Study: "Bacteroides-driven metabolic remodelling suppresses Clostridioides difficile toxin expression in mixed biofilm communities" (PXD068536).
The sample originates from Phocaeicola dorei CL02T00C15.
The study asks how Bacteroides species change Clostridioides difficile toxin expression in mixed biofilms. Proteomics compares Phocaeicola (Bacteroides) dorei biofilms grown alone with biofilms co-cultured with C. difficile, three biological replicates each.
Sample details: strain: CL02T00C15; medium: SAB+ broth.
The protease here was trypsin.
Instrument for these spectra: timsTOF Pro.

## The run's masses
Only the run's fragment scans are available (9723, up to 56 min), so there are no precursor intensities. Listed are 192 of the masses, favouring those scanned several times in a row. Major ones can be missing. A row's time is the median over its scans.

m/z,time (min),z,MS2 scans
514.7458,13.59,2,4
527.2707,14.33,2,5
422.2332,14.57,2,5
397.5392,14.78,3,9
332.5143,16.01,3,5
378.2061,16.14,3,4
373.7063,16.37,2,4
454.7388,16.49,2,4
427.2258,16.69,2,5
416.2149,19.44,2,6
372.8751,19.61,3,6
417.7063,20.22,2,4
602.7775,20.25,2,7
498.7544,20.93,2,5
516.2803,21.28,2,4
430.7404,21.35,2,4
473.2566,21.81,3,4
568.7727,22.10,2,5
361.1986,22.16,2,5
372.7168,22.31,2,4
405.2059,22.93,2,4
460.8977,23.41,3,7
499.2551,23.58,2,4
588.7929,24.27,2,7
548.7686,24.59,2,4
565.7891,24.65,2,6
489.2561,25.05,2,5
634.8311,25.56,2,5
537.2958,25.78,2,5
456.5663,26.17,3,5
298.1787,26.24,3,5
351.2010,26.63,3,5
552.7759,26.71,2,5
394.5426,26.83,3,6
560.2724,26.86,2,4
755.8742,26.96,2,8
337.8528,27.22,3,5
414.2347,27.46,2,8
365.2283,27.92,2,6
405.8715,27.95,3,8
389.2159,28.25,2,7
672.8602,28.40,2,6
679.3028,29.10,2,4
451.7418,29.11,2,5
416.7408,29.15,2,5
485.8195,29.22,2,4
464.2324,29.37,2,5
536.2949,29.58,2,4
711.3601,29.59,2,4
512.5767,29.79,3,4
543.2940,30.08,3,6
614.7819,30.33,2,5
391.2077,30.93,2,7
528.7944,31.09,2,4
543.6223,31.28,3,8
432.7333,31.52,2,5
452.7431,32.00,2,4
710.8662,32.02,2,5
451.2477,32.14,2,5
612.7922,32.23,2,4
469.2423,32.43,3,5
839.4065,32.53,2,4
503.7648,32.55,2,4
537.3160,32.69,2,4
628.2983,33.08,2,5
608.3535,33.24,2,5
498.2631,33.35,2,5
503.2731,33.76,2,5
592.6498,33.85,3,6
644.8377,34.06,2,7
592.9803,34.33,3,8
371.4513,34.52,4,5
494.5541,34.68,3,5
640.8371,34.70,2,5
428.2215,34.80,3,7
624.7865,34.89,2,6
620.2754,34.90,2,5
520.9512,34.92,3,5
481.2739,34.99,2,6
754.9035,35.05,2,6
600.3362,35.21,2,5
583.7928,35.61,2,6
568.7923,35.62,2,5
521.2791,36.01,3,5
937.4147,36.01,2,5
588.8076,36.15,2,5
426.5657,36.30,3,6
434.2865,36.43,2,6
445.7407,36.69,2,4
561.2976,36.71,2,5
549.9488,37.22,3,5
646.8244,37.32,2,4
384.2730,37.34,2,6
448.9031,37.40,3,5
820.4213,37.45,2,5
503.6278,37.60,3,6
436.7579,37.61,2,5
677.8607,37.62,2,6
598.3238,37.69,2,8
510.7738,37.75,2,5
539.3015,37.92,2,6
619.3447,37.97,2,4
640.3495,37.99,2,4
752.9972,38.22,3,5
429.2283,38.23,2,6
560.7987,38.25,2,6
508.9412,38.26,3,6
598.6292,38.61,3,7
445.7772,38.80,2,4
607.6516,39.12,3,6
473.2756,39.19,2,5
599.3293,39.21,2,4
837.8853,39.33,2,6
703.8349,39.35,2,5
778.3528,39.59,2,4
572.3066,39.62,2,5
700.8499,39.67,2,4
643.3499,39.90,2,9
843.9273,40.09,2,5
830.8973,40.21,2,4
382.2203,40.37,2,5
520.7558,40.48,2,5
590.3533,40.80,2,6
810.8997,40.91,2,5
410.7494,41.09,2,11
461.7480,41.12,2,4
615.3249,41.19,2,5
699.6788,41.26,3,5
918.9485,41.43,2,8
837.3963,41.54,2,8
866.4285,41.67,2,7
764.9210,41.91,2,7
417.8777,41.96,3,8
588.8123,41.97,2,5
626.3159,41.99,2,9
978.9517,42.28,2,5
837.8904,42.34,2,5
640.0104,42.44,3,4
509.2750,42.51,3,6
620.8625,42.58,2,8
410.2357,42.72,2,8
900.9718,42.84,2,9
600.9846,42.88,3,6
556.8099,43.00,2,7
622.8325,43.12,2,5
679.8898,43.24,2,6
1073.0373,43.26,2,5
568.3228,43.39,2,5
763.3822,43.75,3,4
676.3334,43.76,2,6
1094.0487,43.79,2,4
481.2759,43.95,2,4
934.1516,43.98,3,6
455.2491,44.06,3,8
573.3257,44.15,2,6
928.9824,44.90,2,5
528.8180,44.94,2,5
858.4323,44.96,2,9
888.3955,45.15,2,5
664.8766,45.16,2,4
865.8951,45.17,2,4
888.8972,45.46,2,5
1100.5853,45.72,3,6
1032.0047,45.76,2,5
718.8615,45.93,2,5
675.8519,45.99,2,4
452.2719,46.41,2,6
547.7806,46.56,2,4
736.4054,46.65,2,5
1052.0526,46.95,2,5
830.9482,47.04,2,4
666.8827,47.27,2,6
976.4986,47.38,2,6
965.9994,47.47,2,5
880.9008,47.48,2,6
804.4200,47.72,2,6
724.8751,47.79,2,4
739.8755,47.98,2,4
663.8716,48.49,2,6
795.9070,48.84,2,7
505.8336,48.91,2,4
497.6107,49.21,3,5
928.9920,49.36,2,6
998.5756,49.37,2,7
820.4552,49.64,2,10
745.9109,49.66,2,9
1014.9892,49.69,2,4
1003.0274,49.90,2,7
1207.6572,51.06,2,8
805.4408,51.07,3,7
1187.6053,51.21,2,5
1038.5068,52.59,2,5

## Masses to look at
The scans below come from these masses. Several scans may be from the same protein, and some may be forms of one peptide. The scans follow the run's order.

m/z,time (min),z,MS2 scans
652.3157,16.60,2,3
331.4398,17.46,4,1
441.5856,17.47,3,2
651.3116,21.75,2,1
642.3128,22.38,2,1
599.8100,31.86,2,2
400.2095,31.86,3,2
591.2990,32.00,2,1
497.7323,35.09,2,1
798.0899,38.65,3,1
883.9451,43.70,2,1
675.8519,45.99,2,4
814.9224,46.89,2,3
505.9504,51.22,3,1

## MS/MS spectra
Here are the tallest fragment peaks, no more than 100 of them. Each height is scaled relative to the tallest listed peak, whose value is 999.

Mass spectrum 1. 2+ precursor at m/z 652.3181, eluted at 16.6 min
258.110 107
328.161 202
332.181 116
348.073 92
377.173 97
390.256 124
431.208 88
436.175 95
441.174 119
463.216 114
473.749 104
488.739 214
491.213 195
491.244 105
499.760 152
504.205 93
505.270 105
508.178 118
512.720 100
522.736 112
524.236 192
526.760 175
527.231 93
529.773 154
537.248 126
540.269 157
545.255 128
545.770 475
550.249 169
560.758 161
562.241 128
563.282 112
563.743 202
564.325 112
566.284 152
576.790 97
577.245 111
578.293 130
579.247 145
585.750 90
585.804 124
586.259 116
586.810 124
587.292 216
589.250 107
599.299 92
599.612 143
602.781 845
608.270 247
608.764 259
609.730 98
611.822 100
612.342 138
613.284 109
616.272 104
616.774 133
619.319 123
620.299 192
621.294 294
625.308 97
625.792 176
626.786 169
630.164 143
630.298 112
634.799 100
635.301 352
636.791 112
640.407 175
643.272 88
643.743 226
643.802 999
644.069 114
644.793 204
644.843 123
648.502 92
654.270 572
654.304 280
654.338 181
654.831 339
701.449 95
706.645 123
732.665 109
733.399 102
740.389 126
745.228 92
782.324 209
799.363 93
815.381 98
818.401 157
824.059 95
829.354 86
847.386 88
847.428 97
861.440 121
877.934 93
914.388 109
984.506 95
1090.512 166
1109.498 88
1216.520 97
Assignments: y4 at 505.27, y5 +D at 620.30, y7 +NL at 847.43, y8++ +E at 488.74, y9 +N at 1090.51, y10++ +N at 602.78, b3 +VNN at 328.16, b7 at 799.36, b8 +D at 914.39, y9-NH3++ at 537.25, b7-NH3 at 782.32, parent-NH3++ at 643.80
Assignment: VNNENLDDSRK [0.99]
From: Transglutaminase domain-containing protein (RVH45_23580, A0AAE4LZI8)

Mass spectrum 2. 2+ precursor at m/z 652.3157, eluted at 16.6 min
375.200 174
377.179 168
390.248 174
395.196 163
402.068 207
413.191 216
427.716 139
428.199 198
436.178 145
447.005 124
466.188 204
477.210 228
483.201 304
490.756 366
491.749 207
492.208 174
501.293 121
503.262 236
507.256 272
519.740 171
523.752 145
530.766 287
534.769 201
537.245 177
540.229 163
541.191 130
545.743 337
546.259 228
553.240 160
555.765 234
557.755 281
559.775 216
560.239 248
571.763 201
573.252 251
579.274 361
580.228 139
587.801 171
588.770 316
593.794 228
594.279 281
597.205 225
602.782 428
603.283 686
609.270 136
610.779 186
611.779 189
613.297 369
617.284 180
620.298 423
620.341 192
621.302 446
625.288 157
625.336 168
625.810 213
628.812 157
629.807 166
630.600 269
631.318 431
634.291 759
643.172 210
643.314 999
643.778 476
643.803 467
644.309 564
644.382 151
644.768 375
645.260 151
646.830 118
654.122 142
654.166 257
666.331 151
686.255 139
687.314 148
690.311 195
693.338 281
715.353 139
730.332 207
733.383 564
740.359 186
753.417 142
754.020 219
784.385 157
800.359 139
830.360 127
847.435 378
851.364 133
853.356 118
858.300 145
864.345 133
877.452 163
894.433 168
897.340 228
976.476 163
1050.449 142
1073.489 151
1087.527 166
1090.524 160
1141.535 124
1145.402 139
Same precursor as scan 1 and at about the same time. Recurring here: that scan's y5, y7, y9 and y10++.
Assignments: y3 +SRK at 390.25, y5 +DD at 620.30, y6 +L at 733.38, y7 +N at 847.44, y8 +E at 976.48, y9 +N at 1090.52, y10++ +N at 602.78, b10++ at 579.27, y5-NH3 at 603.28, y9-NH3 at 1073.49, y9-NH3++ at 537.25, y10-NH3++ at 594.28, b5-H2O at 553.24, b6-H2O at 666.33, parent-H2O++ at 643.31, parent-NH3++ at 643.80, parent-NH3++ iso1 at 644.31
Assignment: VNNENLDDSRK [0.99]
From: Transglutaminase domain-containing protein (RVH45_23580, A0AAE4LZI8)

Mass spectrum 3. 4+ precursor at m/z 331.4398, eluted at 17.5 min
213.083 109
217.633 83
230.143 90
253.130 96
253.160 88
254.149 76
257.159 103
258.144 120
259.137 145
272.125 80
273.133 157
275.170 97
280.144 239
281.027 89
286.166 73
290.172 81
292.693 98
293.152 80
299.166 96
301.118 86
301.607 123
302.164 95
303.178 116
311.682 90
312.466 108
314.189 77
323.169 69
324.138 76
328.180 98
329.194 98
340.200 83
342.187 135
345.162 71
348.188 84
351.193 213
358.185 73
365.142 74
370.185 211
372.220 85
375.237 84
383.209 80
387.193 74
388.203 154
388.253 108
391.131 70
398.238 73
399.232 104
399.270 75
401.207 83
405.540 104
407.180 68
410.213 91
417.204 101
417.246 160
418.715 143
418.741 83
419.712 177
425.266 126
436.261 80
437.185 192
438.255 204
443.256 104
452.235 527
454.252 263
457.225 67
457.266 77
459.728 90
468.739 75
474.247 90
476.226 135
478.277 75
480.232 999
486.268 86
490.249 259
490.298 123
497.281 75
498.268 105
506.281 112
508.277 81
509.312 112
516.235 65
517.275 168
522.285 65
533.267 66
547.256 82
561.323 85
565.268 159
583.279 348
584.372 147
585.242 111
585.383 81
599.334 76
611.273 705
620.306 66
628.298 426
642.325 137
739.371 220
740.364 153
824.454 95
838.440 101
Assignments: y2 +QK at 275.17, y3 +I at 388.25, y5 +PV at 584.37, y5++ at 292.69, b3 +RHG at 351.19, b4 +E at 480.23, b5 +M at 611.27, b6 +K at 739.37, b6++ at 370.19, b7++ +P at 418.72, y2-H2O at 257.16, y2-NH3 at 258.14, y8-NH3++ at 478.28, y9-H2O++ at 506.28, b8-NH3++ at 459.73, a4 at 452.24, a5 at 583.28
Assignment: RHGEMKPVIQK [0.99]
From: Pyrophosphate--fructose 6-phosphate 1-phosphotransferase (pfp, A0AB35C4Z3)

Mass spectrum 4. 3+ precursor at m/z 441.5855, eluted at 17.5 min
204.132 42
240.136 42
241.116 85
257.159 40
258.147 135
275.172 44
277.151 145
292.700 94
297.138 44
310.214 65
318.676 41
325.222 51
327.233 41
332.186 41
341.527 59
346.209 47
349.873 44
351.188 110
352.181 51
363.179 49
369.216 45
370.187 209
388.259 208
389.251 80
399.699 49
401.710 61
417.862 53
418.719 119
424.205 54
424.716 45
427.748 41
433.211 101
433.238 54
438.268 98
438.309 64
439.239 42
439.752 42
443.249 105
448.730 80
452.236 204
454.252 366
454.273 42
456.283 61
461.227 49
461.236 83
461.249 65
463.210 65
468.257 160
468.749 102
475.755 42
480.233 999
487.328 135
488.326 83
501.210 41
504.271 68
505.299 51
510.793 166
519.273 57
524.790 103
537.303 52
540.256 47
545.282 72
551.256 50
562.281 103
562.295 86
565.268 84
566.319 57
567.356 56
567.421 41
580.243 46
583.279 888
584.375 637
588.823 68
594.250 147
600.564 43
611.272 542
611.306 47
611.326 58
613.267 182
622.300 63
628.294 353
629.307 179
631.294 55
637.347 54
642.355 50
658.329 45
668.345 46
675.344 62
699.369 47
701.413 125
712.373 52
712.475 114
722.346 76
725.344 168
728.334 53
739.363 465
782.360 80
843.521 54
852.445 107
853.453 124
Same neutral mass as scan 3, at another charge and at about the same time. The peaks in common include scan 3's b4, b5, b6, b6++, b7++, y2, y3 and y5.
Assignments: y2 +QK at 275.17, y3 +I at 388.26, y4 +V at 487.33, y5 +P at 584.38, y6 +K at 712.48, y7 +M at 843.52, b3 +RHG at 351.19, b4 +E at 480.23, b5 +M at 611.27, b6 +K at 739.36, b6++ at 370.19, b7++ +P at 418.72, b9++ +VI at 524.79, b10++ +Q at 588.82, y2-H2O at 257.16, y2-NH3 at 258.15, y5-NH3 at 567.36, b4-NH3 at 463.21, b5-NH3 at 594.25, b5-H2O++ at 297.14, b6-NH3 at 722.35, a4 at 452.24, a5 at 583.28, int PVI at 310.21, int KPV at 325.22, int KPVI at 438.31
Assignment: RHGEMKPVIQK [0.99]
From: Pyrophosphate--fructose 6-phosphate 1-phosphotransferase (pfp, A0AB35C4Z3)

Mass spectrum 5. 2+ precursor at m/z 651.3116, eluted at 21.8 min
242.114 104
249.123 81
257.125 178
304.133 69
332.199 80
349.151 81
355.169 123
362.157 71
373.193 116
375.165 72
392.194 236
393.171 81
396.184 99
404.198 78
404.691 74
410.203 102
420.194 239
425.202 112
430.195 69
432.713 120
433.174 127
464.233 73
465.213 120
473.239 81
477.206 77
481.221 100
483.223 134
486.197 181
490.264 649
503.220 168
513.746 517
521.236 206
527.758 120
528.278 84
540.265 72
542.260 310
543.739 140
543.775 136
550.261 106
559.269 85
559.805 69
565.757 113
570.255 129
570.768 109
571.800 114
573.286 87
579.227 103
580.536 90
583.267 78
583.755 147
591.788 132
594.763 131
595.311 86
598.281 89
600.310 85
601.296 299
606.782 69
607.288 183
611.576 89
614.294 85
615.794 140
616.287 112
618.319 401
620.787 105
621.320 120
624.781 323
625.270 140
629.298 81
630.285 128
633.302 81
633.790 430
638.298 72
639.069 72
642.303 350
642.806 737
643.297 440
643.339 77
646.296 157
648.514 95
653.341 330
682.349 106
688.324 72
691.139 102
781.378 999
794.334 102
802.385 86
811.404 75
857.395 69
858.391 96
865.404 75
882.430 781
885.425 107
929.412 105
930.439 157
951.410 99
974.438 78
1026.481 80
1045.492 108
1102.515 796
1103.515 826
Assignments: y3 +NAK at 332.20, y5 +GT at 490.26, y6 +Q at 618.32, y7 +Y at 781.38, y8 +T at 882.43, y9 +Y at 1045.49, y10 +G at 1102.52, y11++ +Q at 615.79, b3 +AQG at 257.13, b4 +Y at 420.19, b5 +T at 521.24, y5-NH3 at 473.24, y6-H2O at 600.31, y6-NH3 at 601.30, y8-NH3 at 865.40, y8-H2O++ at 432.71, y11-H2O++ at 606.78, y11-NH3++ at 607.29, b5-H2O at 503.22, b7-H2O at 794.33, a4 at 392.19, parent-H2O++ at 642.30, parent-NH3++ at 642.81, int QGY at 349.15, y10 iso1 at 1103.52
Assignment: AQGYTYQGTNAK [0.99]
From: SusD/RagB family nutrient-binding outer membrane lipoprotein (CE91St7_06630, A0A0K2HFU7)

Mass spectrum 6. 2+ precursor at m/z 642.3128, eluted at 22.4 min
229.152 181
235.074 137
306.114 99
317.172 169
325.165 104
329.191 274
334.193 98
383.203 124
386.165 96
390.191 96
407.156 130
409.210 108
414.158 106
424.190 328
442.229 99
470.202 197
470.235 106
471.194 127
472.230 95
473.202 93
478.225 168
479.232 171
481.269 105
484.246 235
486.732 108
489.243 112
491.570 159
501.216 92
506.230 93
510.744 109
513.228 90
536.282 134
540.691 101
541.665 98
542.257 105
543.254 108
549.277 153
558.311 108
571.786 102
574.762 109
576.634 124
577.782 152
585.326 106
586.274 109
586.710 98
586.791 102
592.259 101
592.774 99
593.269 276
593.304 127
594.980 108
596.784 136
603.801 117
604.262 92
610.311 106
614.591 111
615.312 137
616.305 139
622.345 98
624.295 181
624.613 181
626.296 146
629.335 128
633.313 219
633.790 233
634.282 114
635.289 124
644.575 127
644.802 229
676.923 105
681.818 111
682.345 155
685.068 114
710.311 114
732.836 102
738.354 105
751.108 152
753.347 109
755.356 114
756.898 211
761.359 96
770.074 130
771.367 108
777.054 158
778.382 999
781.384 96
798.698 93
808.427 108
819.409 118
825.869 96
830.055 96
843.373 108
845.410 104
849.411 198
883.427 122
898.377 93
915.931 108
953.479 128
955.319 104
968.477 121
Assignments: no ion series assigned
Assignment: no peptide assigned

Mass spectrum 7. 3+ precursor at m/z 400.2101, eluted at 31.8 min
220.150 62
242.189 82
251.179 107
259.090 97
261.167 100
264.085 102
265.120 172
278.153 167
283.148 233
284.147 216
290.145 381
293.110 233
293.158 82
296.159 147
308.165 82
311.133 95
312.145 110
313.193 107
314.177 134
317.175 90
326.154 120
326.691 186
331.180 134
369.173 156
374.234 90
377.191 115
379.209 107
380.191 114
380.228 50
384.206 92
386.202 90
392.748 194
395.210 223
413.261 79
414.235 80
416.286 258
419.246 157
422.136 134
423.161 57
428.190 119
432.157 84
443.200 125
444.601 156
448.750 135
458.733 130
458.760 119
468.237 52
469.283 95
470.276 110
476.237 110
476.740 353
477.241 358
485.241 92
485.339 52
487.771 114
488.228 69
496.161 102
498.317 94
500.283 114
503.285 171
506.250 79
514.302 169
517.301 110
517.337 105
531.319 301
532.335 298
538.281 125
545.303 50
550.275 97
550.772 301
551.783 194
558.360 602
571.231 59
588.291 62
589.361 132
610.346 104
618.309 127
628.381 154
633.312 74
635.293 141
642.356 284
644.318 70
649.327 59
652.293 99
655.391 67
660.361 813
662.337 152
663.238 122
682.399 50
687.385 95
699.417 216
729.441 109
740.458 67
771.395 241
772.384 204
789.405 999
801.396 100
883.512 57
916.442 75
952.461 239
Assignments: y2 +DR at 290.15, y4 +LK at 531.32, y5 +E at 660.36, y6 +E at 789.41, y6++ at 395.21, y7 +Y at 952.46, y7++ at 476.74, y8++ +F at 550.28, y4-NH3 at 514.30, y5-H2O at 642.36, y6-H2O at 771.40, y6-NH3 at 772.38, y6-H2O++ at 386.20, y7++ iso1 at 477.24
Assignment: VFYEELKDR [0.99]
From: Transglutaminase domain-containing protein (RVH45_23580, A0AAE4LZI8)

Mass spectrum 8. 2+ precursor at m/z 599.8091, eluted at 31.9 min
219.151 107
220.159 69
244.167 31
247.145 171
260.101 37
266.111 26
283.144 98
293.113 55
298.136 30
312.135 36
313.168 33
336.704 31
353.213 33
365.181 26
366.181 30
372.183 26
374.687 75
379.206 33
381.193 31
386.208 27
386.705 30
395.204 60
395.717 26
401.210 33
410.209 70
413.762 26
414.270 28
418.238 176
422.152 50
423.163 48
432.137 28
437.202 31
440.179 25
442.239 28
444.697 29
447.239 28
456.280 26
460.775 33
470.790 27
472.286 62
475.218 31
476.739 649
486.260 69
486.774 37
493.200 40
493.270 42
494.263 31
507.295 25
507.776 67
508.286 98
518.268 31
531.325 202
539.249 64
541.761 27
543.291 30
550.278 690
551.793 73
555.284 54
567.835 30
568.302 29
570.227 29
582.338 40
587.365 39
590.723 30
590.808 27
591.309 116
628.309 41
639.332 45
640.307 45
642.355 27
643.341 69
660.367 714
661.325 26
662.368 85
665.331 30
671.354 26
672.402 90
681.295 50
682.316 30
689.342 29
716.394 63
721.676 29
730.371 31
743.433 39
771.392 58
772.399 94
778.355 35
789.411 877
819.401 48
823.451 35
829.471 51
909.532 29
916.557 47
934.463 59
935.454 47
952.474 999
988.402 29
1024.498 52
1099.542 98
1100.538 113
Same neutral mass as scan 7, in a different charge state and at about the same time. Recurring here: that scan's y4, y5, y6, y6++, y7, y7++ and y8++.
Assignments: y3 +KDR at 418.24, y4 +L at 531.33, y5 +E at 660.37, y6 +E at 789.41, y6++ at 395.20, y7 +Y at 952.47, y7++ at 476.74, y8 +F at 1099.54, y8++ at 550.28, b2 +VF at 247.15, b3 +Y at 410.21, b4 +E at 539.25, b8 at 1024.50, y3-NH3 at 401.21, y5-H2O at 642.36, y5-NH3 at 643.34, y6-H2O at 771.39, y6-H2O++ at 386.21, y7-H2O at 934.46, y7-NH3 at 935.45, y8-NH3++ at 541.76, a2 at 219.15, parent-H2O++ at 590.81, int YE at 293.11, int YEE at 422.15, int FYE at 440.18, y8 iso1 at 1100.54
Assignment: VFYEELKDR [0.99]
From: Transglutaminase domain-containing protein (RVH45_23580, A0AAE4LZI8)

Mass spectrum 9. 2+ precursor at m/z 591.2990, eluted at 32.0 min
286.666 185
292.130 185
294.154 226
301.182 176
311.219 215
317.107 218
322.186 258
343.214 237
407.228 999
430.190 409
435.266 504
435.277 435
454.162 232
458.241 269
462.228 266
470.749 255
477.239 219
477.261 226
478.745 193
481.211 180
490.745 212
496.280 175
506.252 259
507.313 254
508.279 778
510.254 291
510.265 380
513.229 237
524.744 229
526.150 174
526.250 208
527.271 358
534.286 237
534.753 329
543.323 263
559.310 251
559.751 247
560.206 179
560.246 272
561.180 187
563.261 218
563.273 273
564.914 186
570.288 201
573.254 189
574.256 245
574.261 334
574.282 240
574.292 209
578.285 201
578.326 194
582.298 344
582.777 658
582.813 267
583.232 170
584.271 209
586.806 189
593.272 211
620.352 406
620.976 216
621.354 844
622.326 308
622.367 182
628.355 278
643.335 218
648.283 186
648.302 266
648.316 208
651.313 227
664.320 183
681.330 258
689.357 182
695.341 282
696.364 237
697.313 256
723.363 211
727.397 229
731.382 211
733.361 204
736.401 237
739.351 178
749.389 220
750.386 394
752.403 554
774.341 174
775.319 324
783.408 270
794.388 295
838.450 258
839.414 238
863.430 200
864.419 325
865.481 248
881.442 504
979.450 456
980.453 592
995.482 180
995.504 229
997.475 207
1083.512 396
Assignments: y3 +PYK at 407.23, y4 +T at 508.28, y5 +I at 621.35, y6 +M at 752.40, y7 +E at 881.44, y8 +N at 995.48, b4 at 430.19, y7-H2O at 863.43, y7-NH3 at 864.42, parent-H2O++ at 582.30, parent-NH3++ at 582.78
Assignment: VSNEMITPYK [0.99]
From: Transglutaminase domain-containing protein (RVH45_23580, A0AAE4LZI8)

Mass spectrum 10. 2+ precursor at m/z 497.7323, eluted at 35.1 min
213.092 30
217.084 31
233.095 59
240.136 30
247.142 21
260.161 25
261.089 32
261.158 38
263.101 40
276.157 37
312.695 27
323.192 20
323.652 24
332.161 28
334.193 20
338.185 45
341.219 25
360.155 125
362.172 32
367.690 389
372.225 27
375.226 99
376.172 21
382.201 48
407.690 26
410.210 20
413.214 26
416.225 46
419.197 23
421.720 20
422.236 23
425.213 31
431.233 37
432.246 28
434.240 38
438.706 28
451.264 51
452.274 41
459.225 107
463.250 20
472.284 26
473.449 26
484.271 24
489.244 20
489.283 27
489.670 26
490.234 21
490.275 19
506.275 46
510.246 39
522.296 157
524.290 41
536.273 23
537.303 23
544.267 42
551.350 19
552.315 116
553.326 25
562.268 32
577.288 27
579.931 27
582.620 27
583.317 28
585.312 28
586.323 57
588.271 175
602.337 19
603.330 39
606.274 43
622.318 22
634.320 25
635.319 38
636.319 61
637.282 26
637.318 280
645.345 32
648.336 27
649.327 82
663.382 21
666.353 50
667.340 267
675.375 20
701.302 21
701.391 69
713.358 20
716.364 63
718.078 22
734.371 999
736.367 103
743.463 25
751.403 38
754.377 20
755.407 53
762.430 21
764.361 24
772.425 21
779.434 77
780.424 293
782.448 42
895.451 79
Assignments: y2 +EK at 276.16, y3 +V at 375.23, y4 +F at 522.30, y5 +D at 637.32, y6 +P at 734.37, y6++ at 367.69, b2 +EM at 261.09, y6-H2O at 716.36, b6-H2O at 701.30, a2 at 233.10, int PDF at 360.16, int DFV at 362.17, int PDFV at 459.23, int PDFVE at 588.27
Assignment: EMPDFVEK [0.95]
From: SusD/RagB family nutrient-binding outer membrane lipoprotein (CE91St7_06630, A0A0K2HFU7)

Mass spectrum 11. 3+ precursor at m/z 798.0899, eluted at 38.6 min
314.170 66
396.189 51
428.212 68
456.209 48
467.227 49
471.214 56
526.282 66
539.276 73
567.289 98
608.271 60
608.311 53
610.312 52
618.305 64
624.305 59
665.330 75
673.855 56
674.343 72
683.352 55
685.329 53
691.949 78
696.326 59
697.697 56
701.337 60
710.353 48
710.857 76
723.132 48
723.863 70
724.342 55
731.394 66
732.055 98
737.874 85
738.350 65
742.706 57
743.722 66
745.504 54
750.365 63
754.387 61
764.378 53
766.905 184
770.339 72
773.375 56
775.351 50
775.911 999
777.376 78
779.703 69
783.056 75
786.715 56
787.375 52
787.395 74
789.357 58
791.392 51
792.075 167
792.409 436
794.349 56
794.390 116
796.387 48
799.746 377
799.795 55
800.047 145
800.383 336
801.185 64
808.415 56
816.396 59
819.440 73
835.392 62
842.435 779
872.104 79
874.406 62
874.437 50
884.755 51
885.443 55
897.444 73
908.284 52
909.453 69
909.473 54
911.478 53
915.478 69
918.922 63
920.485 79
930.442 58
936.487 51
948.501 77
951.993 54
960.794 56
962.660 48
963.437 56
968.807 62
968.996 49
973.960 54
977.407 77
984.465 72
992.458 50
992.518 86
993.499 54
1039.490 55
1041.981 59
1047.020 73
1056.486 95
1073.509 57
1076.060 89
Assignments: y7 at 819.44, y14++ at 775.91, y16++ +RD at 911.48, y17++ +D at 969.00, y19++ +TL at 1076.06, b7 at 842.44, b10++ +PHG at 567.29, b11++ +N at 624.31, b12++ +V at 673.86, b13++ +Q at 737.87, b14++ +V at 787.40, y14-H2O++ at 766.91, b12-NH3++ at 665.33, parent-H2O+++ at 792.08, parent-NH3+++ at 792.41
Assignment: QLTLDRDPHGNVQVSLIETEK [0.90]
From: Pyrophosphate--fructose 6-phosphate 1-phosphotransferase (pfp, A0AB35C4Z3)

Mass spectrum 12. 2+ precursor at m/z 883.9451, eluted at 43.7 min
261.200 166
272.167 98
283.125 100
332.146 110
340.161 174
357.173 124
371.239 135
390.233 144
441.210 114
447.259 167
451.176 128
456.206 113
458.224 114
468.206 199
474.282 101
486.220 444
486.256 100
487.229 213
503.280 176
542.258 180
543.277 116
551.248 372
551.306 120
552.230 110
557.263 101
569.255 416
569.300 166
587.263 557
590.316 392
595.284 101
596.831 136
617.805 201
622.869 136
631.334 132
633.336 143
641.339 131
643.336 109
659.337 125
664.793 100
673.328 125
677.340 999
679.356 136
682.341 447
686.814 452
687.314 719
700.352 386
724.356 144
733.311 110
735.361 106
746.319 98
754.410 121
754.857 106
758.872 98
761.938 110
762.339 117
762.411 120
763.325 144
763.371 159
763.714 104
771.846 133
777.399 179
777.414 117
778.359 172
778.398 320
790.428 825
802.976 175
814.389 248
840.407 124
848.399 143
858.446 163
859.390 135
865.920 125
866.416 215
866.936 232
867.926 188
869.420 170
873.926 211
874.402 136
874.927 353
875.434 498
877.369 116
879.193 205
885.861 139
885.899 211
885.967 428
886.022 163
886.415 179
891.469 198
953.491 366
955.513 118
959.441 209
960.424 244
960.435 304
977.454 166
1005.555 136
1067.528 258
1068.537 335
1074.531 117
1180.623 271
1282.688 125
Assignments: y4 at 503.28, y5 +S at 590.32, y6 +S at 677.34, y7 +L at 790.43, y8 +Y at 953.49, y9 +N at 1067.53, y10 +I at 1180.62, y11++ +T at 641.34, b4 at 486.22, b5 +T at 587.26, b6 +I at 700.35, b7 +N at 814.39, b8 +Y at 977.45, y4-NH3 at 486.26, y6-H2O at 659.34, b4-H2O at 468.21, b5-H2O at 569.26, b6-H2O at 682.34, b8-H2O at 959.44, b8-NH3 at 960.44, a4 at 458.22, parent-H2O++ at 874.93, parent-NH3++ at 875.43, int LDQ at 357.17, y9 iso1 at 1068.54
Assignment: ELDQTINYLSSNEIK [0.99]
From: SusD/RagB family nutrient-binding outer membrane lipoprotein (CE91St7_06630, A0A0K2HFU7)

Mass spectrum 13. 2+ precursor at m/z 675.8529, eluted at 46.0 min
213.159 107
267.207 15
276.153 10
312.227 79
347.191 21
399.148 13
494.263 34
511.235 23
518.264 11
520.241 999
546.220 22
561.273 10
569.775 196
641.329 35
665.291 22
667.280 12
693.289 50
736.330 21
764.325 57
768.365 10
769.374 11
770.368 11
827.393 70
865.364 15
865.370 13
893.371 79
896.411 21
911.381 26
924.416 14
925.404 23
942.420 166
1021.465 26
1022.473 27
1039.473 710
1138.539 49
Assignments: no ion series assigned
Assignment: unassigned

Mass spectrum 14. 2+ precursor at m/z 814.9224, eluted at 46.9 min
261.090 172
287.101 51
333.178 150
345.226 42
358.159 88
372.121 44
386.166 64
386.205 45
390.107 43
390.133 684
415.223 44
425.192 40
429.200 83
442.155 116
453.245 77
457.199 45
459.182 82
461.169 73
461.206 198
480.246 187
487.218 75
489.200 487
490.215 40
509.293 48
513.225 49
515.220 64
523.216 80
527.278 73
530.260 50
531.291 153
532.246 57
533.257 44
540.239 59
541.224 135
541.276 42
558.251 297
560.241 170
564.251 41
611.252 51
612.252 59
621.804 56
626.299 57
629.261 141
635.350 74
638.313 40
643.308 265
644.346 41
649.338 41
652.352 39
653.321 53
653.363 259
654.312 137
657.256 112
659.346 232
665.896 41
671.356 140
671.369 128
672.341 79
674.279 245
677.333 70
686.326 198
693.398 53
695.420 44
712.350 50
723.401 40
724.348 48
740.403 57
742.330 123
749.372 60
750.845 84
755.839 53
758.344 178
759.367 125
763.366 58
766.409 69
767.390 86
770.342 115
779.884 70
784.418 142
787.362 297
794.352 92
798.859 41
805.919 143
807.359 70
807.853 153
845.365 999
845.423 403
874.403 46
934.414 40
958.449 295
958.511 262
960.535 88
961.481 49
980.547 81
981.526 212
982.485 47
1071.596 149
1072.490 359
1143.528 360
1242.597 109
Assignments: y3 +VAR at 345.23, y5 +AD at 531.29, y6 +Q at 659.35, y7 +W at 845.42, y8 +L at 958.51, y9 +L at 1071.60, y12++ +GNV at 671.37, b5 at 459.18, b6 +V at 558.25, b8 +LL at 784.42, b5-NH3 at 442.16, b6-H2O at 540.24, b6-NH3 at 541.22, b7-H2O at 653.32, b7-NH3 at 654.31, b8-H2O at 766.41, b8-NH3 at 767.39, a6 at 530.26, parent-H2O++ at 805.92, int DGN at 287.10, int DGNV at 386.17
Assignment: TADGNVLLWQADVAR [0.99]
From: Uncharacterized protein (E1J06_23075, A0AAX2QZH0)

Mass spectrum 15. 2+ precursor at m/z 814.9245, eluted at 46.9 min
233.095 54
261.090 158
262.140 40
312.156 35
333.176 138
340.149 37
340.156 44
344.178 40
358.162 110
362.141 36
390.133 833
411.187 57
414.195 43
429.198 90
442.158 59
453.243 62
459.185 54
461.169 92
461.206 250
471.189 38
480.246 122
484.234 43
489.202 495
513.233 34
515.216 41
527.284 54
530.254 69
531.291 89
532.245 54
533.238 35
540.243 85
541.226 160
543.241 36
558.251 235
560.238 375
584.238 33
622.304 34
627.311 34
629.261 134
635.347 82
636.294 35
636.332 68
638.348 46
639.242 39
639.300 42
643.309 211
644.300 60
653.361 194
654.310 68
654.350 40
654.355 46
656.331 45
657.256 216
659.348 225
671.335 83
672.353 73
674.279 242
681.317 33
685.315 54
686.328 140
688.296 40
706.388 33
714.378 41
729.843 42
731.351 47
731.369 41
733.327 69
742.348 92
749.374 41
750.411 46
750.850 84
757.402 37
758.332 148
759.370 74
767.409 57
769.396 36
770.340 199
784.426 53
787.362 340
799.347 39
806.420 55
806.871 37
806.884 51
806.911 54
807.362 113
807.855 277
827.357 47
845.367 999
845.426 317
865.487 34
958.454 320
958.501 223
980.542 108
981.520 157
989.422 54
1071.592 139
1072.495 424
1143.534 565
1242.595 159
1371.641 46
The same precursor as scan 14 and at about the same time. Shared peaks include scan 14's b5, b6, b8, y5, y6, y7, y8 and y9.
Assignments: y5 at 531.29, y6 +Q at 659.35, y7 +W at 845.43, y8 +L at 958.50, y9 +L at 1071.59, b5 at 459.19, b6 +V at 558.25, b7 +L at 671.34, b8 +L at 784.43, b5-NH3 at 442.16, b6-H2O at 540.24, b6-NH3 at 541.23, b7-NH3 at 654.31, a6 at 530.25
Assignment: TADGNVLLWQADVAR [0.90]
From: Uncharacterized protein (E1J06_23075, A0AAX2QZH0)

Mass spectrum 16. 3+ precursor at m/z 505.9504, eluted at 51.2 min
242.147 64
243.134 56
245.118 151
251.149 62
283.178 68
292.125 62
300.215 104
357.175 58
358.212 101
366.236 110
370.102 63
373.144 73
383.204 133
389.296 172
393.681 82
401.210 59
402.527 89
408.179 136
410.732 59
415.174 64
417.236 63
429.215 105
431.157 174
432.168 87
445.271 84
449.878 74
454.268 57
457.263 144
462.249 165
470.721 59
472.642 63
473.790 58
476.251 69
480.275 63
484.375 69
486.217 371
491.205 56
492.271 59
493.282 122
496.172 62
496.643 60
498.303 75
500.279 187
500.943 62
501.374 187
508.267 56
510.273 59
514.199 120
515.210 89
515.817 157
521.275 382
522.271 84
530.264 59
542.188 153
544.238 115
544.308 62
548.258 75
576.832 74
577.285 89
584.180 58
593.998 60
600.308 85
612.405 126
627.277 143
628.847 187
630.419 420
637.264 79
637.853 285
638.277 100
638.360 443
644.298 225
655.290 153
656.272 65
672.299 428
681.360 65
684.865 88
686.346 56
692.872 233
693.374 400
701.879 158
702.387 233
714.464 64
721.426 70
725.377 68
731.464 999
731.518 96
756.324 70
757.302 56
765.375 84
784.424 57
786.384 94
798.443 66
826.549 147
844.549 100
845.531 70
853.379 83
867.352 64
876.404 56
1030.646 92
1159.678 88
Assignments: y4 at 501.37, y5 +E at 630.42, y6 +T at 731.46, y6++ at 366.24, y7 +L at 844.55, y8++ +W at 515.82, y9 +E at 1159.68, y10++ +D at 637.85, y11++ +Q at 701.88, b2 +LQ at 242.15, b3 +D at 357.18, b4 +E at 486.22, b5 +W at 672.30, y5-H2O at 612.41, y7-H2O at 826.55, y10-H2O++ at 628.85, y11-H2O++ at 692.87, y11-NH3++ at 693.37, a5 at 644.30, parent-NH3+++ at 500.28, int EWL at 429.22, int DEW at 431.16, int LTEL at 457.26, int EWLT at 530.26, int DEWL at 544.24, y10++ iso1 at 638.36, y11++ iso1 at 702.39
Assignment: LQDEWLTELLKK [0.99]
From: SusD/RagB family nutrient-binding outer membrane lipoprotein (CE91St7_06630, A0A0K2HFU7)

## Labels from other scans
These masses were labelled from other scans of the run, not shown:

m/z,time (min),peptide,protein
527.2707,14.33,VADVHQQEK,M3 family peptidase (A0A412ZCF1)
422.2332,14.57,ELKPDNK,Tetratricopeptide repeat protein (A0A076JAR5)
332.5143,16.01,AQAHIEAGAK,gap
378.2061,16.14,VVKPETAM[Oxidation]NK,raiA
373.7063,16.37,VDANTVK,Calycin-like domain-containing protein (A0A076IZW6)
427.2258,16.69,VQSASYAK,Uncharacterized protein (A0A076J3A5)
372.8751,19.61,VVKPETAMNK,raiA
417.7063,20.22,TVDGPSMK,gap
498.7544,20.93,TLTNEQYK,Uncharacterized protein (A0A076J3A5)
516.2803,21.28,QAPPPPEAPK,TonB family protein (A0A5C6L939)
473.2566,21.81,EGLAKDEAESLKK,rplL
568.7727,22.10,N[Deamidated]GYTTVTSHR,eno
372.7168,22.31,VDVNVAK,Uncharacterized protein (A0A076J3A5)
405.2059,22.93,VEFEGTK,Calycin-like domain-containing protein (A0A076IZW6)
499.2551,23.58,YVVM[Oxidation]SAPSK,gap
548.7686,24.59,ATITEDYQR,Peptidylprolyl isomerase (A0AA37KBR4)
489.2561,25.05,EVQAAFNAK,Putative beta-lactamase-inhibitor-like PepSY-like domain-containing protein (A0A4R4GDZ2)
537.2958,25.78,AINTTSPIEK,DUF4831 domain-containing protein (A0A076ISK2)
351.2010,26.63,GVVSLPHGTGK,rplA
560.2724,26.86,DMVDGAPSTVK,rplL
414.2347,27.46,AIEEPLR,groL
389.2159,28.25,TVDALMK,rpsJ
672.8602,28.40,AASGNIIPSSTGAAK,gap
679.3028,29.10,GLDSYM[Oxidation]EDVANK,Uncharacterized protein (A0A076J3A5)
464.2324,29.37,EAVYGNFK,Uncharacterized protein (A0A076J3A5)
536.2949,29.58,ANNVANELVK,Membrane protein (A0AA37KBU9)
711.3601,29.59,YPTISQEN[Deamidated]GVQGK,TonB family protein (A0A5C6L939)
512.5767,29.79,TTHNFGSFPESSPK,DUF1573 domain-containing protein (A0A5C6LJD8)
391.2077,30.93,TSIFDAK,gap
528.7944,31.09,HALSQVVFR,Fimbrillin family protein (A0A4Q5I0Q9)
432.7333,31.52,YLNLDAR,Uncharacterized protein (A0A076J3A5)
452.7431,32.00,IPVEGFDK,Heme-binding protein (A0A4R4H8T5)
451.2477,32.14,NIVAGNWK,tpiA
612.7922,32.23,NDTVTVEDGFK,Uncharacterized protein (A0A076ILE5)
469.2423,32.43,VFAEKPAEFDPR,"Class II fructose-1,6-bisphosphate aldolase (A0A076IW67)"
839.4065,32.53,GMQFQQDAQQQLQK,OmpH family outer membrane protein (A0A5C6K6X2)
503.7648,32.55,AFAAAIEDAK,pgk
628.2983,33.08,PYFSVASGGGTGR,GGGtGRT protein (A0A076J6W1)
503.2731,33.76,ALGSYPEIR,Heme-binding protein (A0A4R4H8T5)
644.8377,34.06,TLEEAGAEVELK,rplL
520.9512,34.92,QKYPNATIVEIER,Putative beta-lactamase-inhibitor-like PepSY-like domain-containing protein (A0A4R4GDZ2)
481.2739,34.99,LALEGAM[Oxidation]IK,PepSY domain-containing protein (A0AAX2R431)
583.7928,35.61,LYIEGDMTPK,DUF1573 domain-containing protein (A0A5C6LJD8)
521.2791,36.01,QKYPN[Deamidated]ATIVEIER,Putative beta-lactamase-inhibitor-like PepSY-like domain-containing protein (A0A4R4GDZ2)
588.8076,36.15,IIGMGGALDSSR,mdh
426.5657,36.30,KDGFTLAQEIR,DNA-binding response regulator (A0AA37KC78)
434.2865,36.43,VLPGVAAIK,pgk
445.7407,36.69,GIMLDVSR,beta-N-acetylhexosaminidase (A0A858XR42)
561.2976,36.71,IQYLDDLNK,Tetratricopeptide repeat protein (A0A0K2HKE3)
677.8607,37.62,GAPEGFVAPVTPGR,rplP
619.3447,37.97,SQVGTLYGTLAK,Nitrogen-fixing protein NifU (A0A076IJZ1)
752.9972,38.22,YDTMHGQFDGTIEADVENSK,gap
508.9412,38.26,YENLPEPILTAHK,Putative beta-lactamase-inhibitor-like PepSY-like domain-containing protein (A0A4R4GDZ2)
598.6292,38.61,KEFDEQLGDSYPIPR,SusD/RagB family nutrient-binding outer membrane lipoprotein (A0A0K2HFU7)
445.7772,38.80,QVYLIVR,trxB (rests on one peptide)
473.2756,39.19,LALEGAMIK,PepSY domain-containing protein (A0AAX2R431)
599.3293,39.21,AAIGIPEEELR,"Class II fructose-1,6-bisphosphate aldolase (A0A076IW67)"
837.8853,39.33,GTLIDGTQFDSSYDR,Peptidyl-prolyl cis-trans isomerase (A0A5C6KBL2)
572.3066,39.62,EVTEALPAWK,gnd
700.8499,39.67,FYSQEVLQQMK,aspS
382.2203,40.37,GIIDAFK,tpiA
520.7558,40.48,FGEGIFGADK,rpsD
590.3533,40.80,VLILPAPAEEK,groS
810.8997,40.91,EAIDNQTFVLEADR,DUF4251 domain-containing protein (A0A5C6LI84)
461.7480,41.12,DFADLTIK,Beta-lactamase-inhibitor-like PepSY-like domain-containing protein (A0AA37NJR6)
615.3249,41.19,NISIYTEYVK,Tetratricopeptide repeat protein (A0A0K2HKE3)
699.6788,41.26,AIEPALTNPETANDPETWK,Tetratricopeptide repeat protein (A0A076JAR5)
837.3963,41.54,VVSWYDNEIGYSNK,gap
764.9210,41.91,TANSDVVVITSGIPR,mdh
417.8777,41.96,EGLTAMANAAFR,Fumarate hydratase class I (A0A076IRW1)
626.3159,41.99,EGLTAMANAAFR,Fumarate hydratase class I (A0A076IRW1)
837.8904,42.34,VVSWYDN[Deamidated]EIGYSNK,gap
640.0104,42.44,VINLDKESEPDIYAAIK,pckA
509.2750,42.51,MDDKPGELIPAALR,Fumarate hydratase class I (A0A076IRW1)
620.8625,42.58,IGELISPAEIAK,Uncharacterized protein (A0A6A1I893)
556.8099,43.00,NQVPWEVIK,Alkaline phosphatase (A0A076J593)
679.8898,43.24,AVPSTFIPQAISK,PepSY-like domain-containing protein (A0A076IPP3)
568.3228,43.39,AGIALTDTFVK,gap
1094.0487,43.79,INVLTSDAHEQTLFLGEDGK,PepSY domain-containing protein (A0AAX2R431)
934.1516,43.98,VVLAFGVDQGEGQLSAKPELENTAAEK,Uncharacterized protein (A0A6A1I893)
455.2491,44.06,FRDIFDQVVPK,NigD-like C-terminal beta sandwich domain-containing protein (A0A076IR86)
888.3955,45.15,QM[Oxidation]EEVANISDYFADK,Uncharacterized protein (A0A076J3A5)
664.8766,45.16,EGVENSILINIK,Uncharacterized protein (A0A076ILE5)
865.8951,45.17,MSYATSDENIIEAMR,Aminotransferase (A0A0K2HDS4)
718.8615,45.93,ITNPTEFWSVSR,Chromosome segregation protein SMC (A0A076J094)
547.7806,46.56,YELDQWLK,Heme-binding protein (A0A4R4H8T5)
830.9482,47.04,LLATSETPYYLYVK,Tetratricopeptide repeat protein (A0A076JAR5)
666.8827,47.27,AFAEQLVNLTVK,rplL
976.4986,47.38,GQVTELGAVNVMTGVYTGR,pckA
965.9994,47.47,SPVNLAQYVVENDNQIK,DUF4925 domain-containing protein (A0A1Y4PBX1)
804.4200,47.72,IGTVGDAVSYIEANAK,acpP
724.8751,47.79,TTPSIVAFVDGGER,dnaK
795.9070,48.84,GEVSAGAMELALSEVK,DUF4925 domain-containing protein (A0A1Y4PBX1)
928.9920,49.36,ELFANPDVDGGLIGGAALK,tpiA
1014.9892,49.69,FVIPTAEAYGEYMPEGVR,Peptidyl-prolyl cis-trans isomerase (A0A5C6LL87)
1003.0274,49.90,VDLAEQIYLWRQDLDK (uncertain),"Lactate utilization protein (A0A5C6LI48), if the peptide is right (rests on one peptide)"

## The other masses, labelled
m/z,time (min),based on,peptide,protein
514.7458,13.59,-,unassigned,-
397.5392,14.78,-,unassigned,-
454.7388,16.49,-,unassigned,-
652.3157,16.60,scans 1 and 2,VNNENLDDSRK,Transglutaminase domain-containing protein (A0AAE4LZI8)
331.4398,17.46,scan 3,RHGEMKPVIQK,pfp
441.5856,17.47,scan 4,RHGEMKPVIQK,pfp
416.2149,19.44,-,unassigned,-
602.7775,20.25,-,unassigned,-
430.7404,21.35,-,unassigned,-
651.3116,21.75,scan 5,AQGYTYQGTNAK,SusD/RagB family nutrient-binding outer membrane lipoprotein (A0A0K2HFU7)
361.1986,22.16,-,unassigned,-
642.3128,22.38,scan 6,unassigned,-
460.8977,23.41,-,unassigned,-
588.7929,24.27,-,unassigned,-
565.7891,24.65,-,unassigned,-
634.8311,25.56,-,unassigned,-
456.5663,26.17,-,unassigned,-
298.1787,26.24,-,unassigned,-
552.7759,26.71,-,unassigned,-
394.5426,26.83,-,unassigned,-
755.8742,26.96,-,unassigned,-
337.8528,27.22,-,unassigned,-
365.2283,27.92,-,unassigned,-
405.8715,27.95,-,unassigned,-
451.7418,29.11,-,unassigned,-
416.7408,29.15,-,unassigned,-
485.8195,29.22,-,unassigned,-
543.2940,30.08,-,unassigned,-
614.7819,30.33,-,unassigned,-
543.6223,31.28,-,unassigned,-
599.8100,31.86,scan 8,VFYEELKDR,Transglutaminase domain-containing protein (A0AAE4LZI8)
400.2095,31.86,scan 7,VFYEELKDR,Transglutaminase domain-containing protein (A0AAE4LZI8)
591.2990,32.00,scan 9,VSNEMITPYK,Transglutaminase domain-containing protein (A0AAE4LZI8)
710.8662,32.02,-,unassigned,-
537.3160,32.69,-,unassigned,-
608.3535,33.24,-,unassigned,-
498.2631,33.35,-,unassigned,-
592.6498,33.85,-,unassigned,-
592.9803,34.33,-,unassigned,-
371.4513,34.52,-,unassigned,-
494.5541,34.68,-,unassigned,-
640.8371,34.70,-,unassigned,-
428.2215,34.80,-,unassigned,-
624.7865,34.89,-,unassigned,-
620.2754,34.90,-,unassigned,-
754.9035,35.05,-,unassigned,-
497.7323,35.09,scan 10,EMPDFVEK,SusD/RagB family nutrient-binding outer membrane lipoprotein (A0A0K2HFU7)
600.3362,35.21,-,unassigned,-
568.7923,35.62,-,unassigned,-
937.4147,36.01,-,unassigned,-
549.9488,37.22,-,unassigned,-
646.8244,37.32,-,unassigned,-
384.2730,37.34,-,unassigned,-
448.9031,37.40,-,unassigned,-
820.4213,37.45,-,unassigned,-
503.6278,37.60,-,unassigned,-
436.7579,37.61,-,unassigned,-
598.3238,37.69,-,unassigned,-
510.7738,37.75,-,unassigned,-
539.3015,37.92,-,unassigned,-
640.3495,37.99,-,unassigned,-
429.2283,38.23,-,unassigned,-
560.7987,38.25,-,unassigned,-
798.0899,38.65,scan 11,QLTLDRDPHGNVQVSLIETEK,pfp
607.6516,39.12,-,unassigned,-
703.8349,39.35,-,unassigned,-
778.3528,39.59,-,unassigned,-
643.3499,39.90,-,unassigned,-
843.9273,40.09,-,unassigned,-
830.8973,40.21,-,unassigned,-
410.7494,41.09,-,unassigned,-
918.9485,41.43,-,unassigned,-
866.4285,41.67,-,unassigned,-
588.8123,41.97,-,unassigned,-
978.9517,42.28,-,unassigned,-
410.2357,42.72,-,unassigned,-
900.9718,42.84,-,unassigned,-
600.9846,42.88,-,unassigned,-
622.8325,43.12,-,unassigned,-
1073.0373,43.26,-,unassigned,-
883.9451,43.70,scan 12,ELDQTINYLSSNEIK,SusD/RagB family nutrient-binding outer membrane lipoprotein (A0A0K2HFU7)
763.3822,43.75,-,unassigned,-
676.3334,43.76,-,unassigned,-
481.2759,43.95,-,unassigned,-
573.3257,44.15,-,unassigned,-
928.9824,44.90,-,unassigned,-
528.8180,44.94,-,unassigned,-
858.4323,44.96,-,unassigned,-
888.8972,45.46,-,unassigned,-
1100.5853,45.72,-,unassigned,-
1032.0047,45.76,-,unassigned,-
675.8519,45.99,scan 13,unassigned,-
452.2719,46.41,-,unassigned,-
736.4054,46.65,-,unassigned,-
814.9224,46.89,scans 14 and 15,TADGNVLLWQADVAR,Uncharacterized protein (A0AAX2QZH0)
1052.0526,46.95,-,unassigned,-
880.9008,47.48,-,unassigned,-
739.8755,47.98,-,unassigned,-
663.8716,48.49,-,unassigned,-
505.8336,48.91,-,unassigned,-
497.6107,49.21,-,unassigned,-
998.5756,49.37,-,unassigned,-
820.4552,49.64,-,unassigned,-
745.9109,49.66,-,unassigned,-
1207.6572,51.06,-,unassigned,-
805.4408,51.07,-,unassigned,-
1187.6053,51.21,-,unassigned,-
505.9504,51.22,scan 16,LQDEWLTELLKK,SusD/RagB family nutrient-binding outer membrane lipoprotein (A0A0K2HFU7)
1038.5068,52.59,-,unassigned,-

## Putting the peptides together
- Scans 1, 2, 7, 8 and 9: 3 peptides of Transglutaminase domain-containing protein (RVH45_23580, A0AAE4LZI8). These scans cover residues 121-140 and 515-524 of its 887 residues.
- Scans 3, 4 and 11: 2 peptides of Pyrophosphate--fructose 6-phosphate 1-phosphotransferase (pfp, A0AB35C4Z3). These scans cover residues 368-388 and 483-493 of its 547 residues.
- Scans 5, 10, 12 and 16: 4 peptides of SusD/RagB family nutrient-binding outer membrane lipoprotein (CE91St7_06630, A0A0K2HFU7). These scans cover residues 179-193, 314-321, 493-504 and 592-603 of its 628 residues.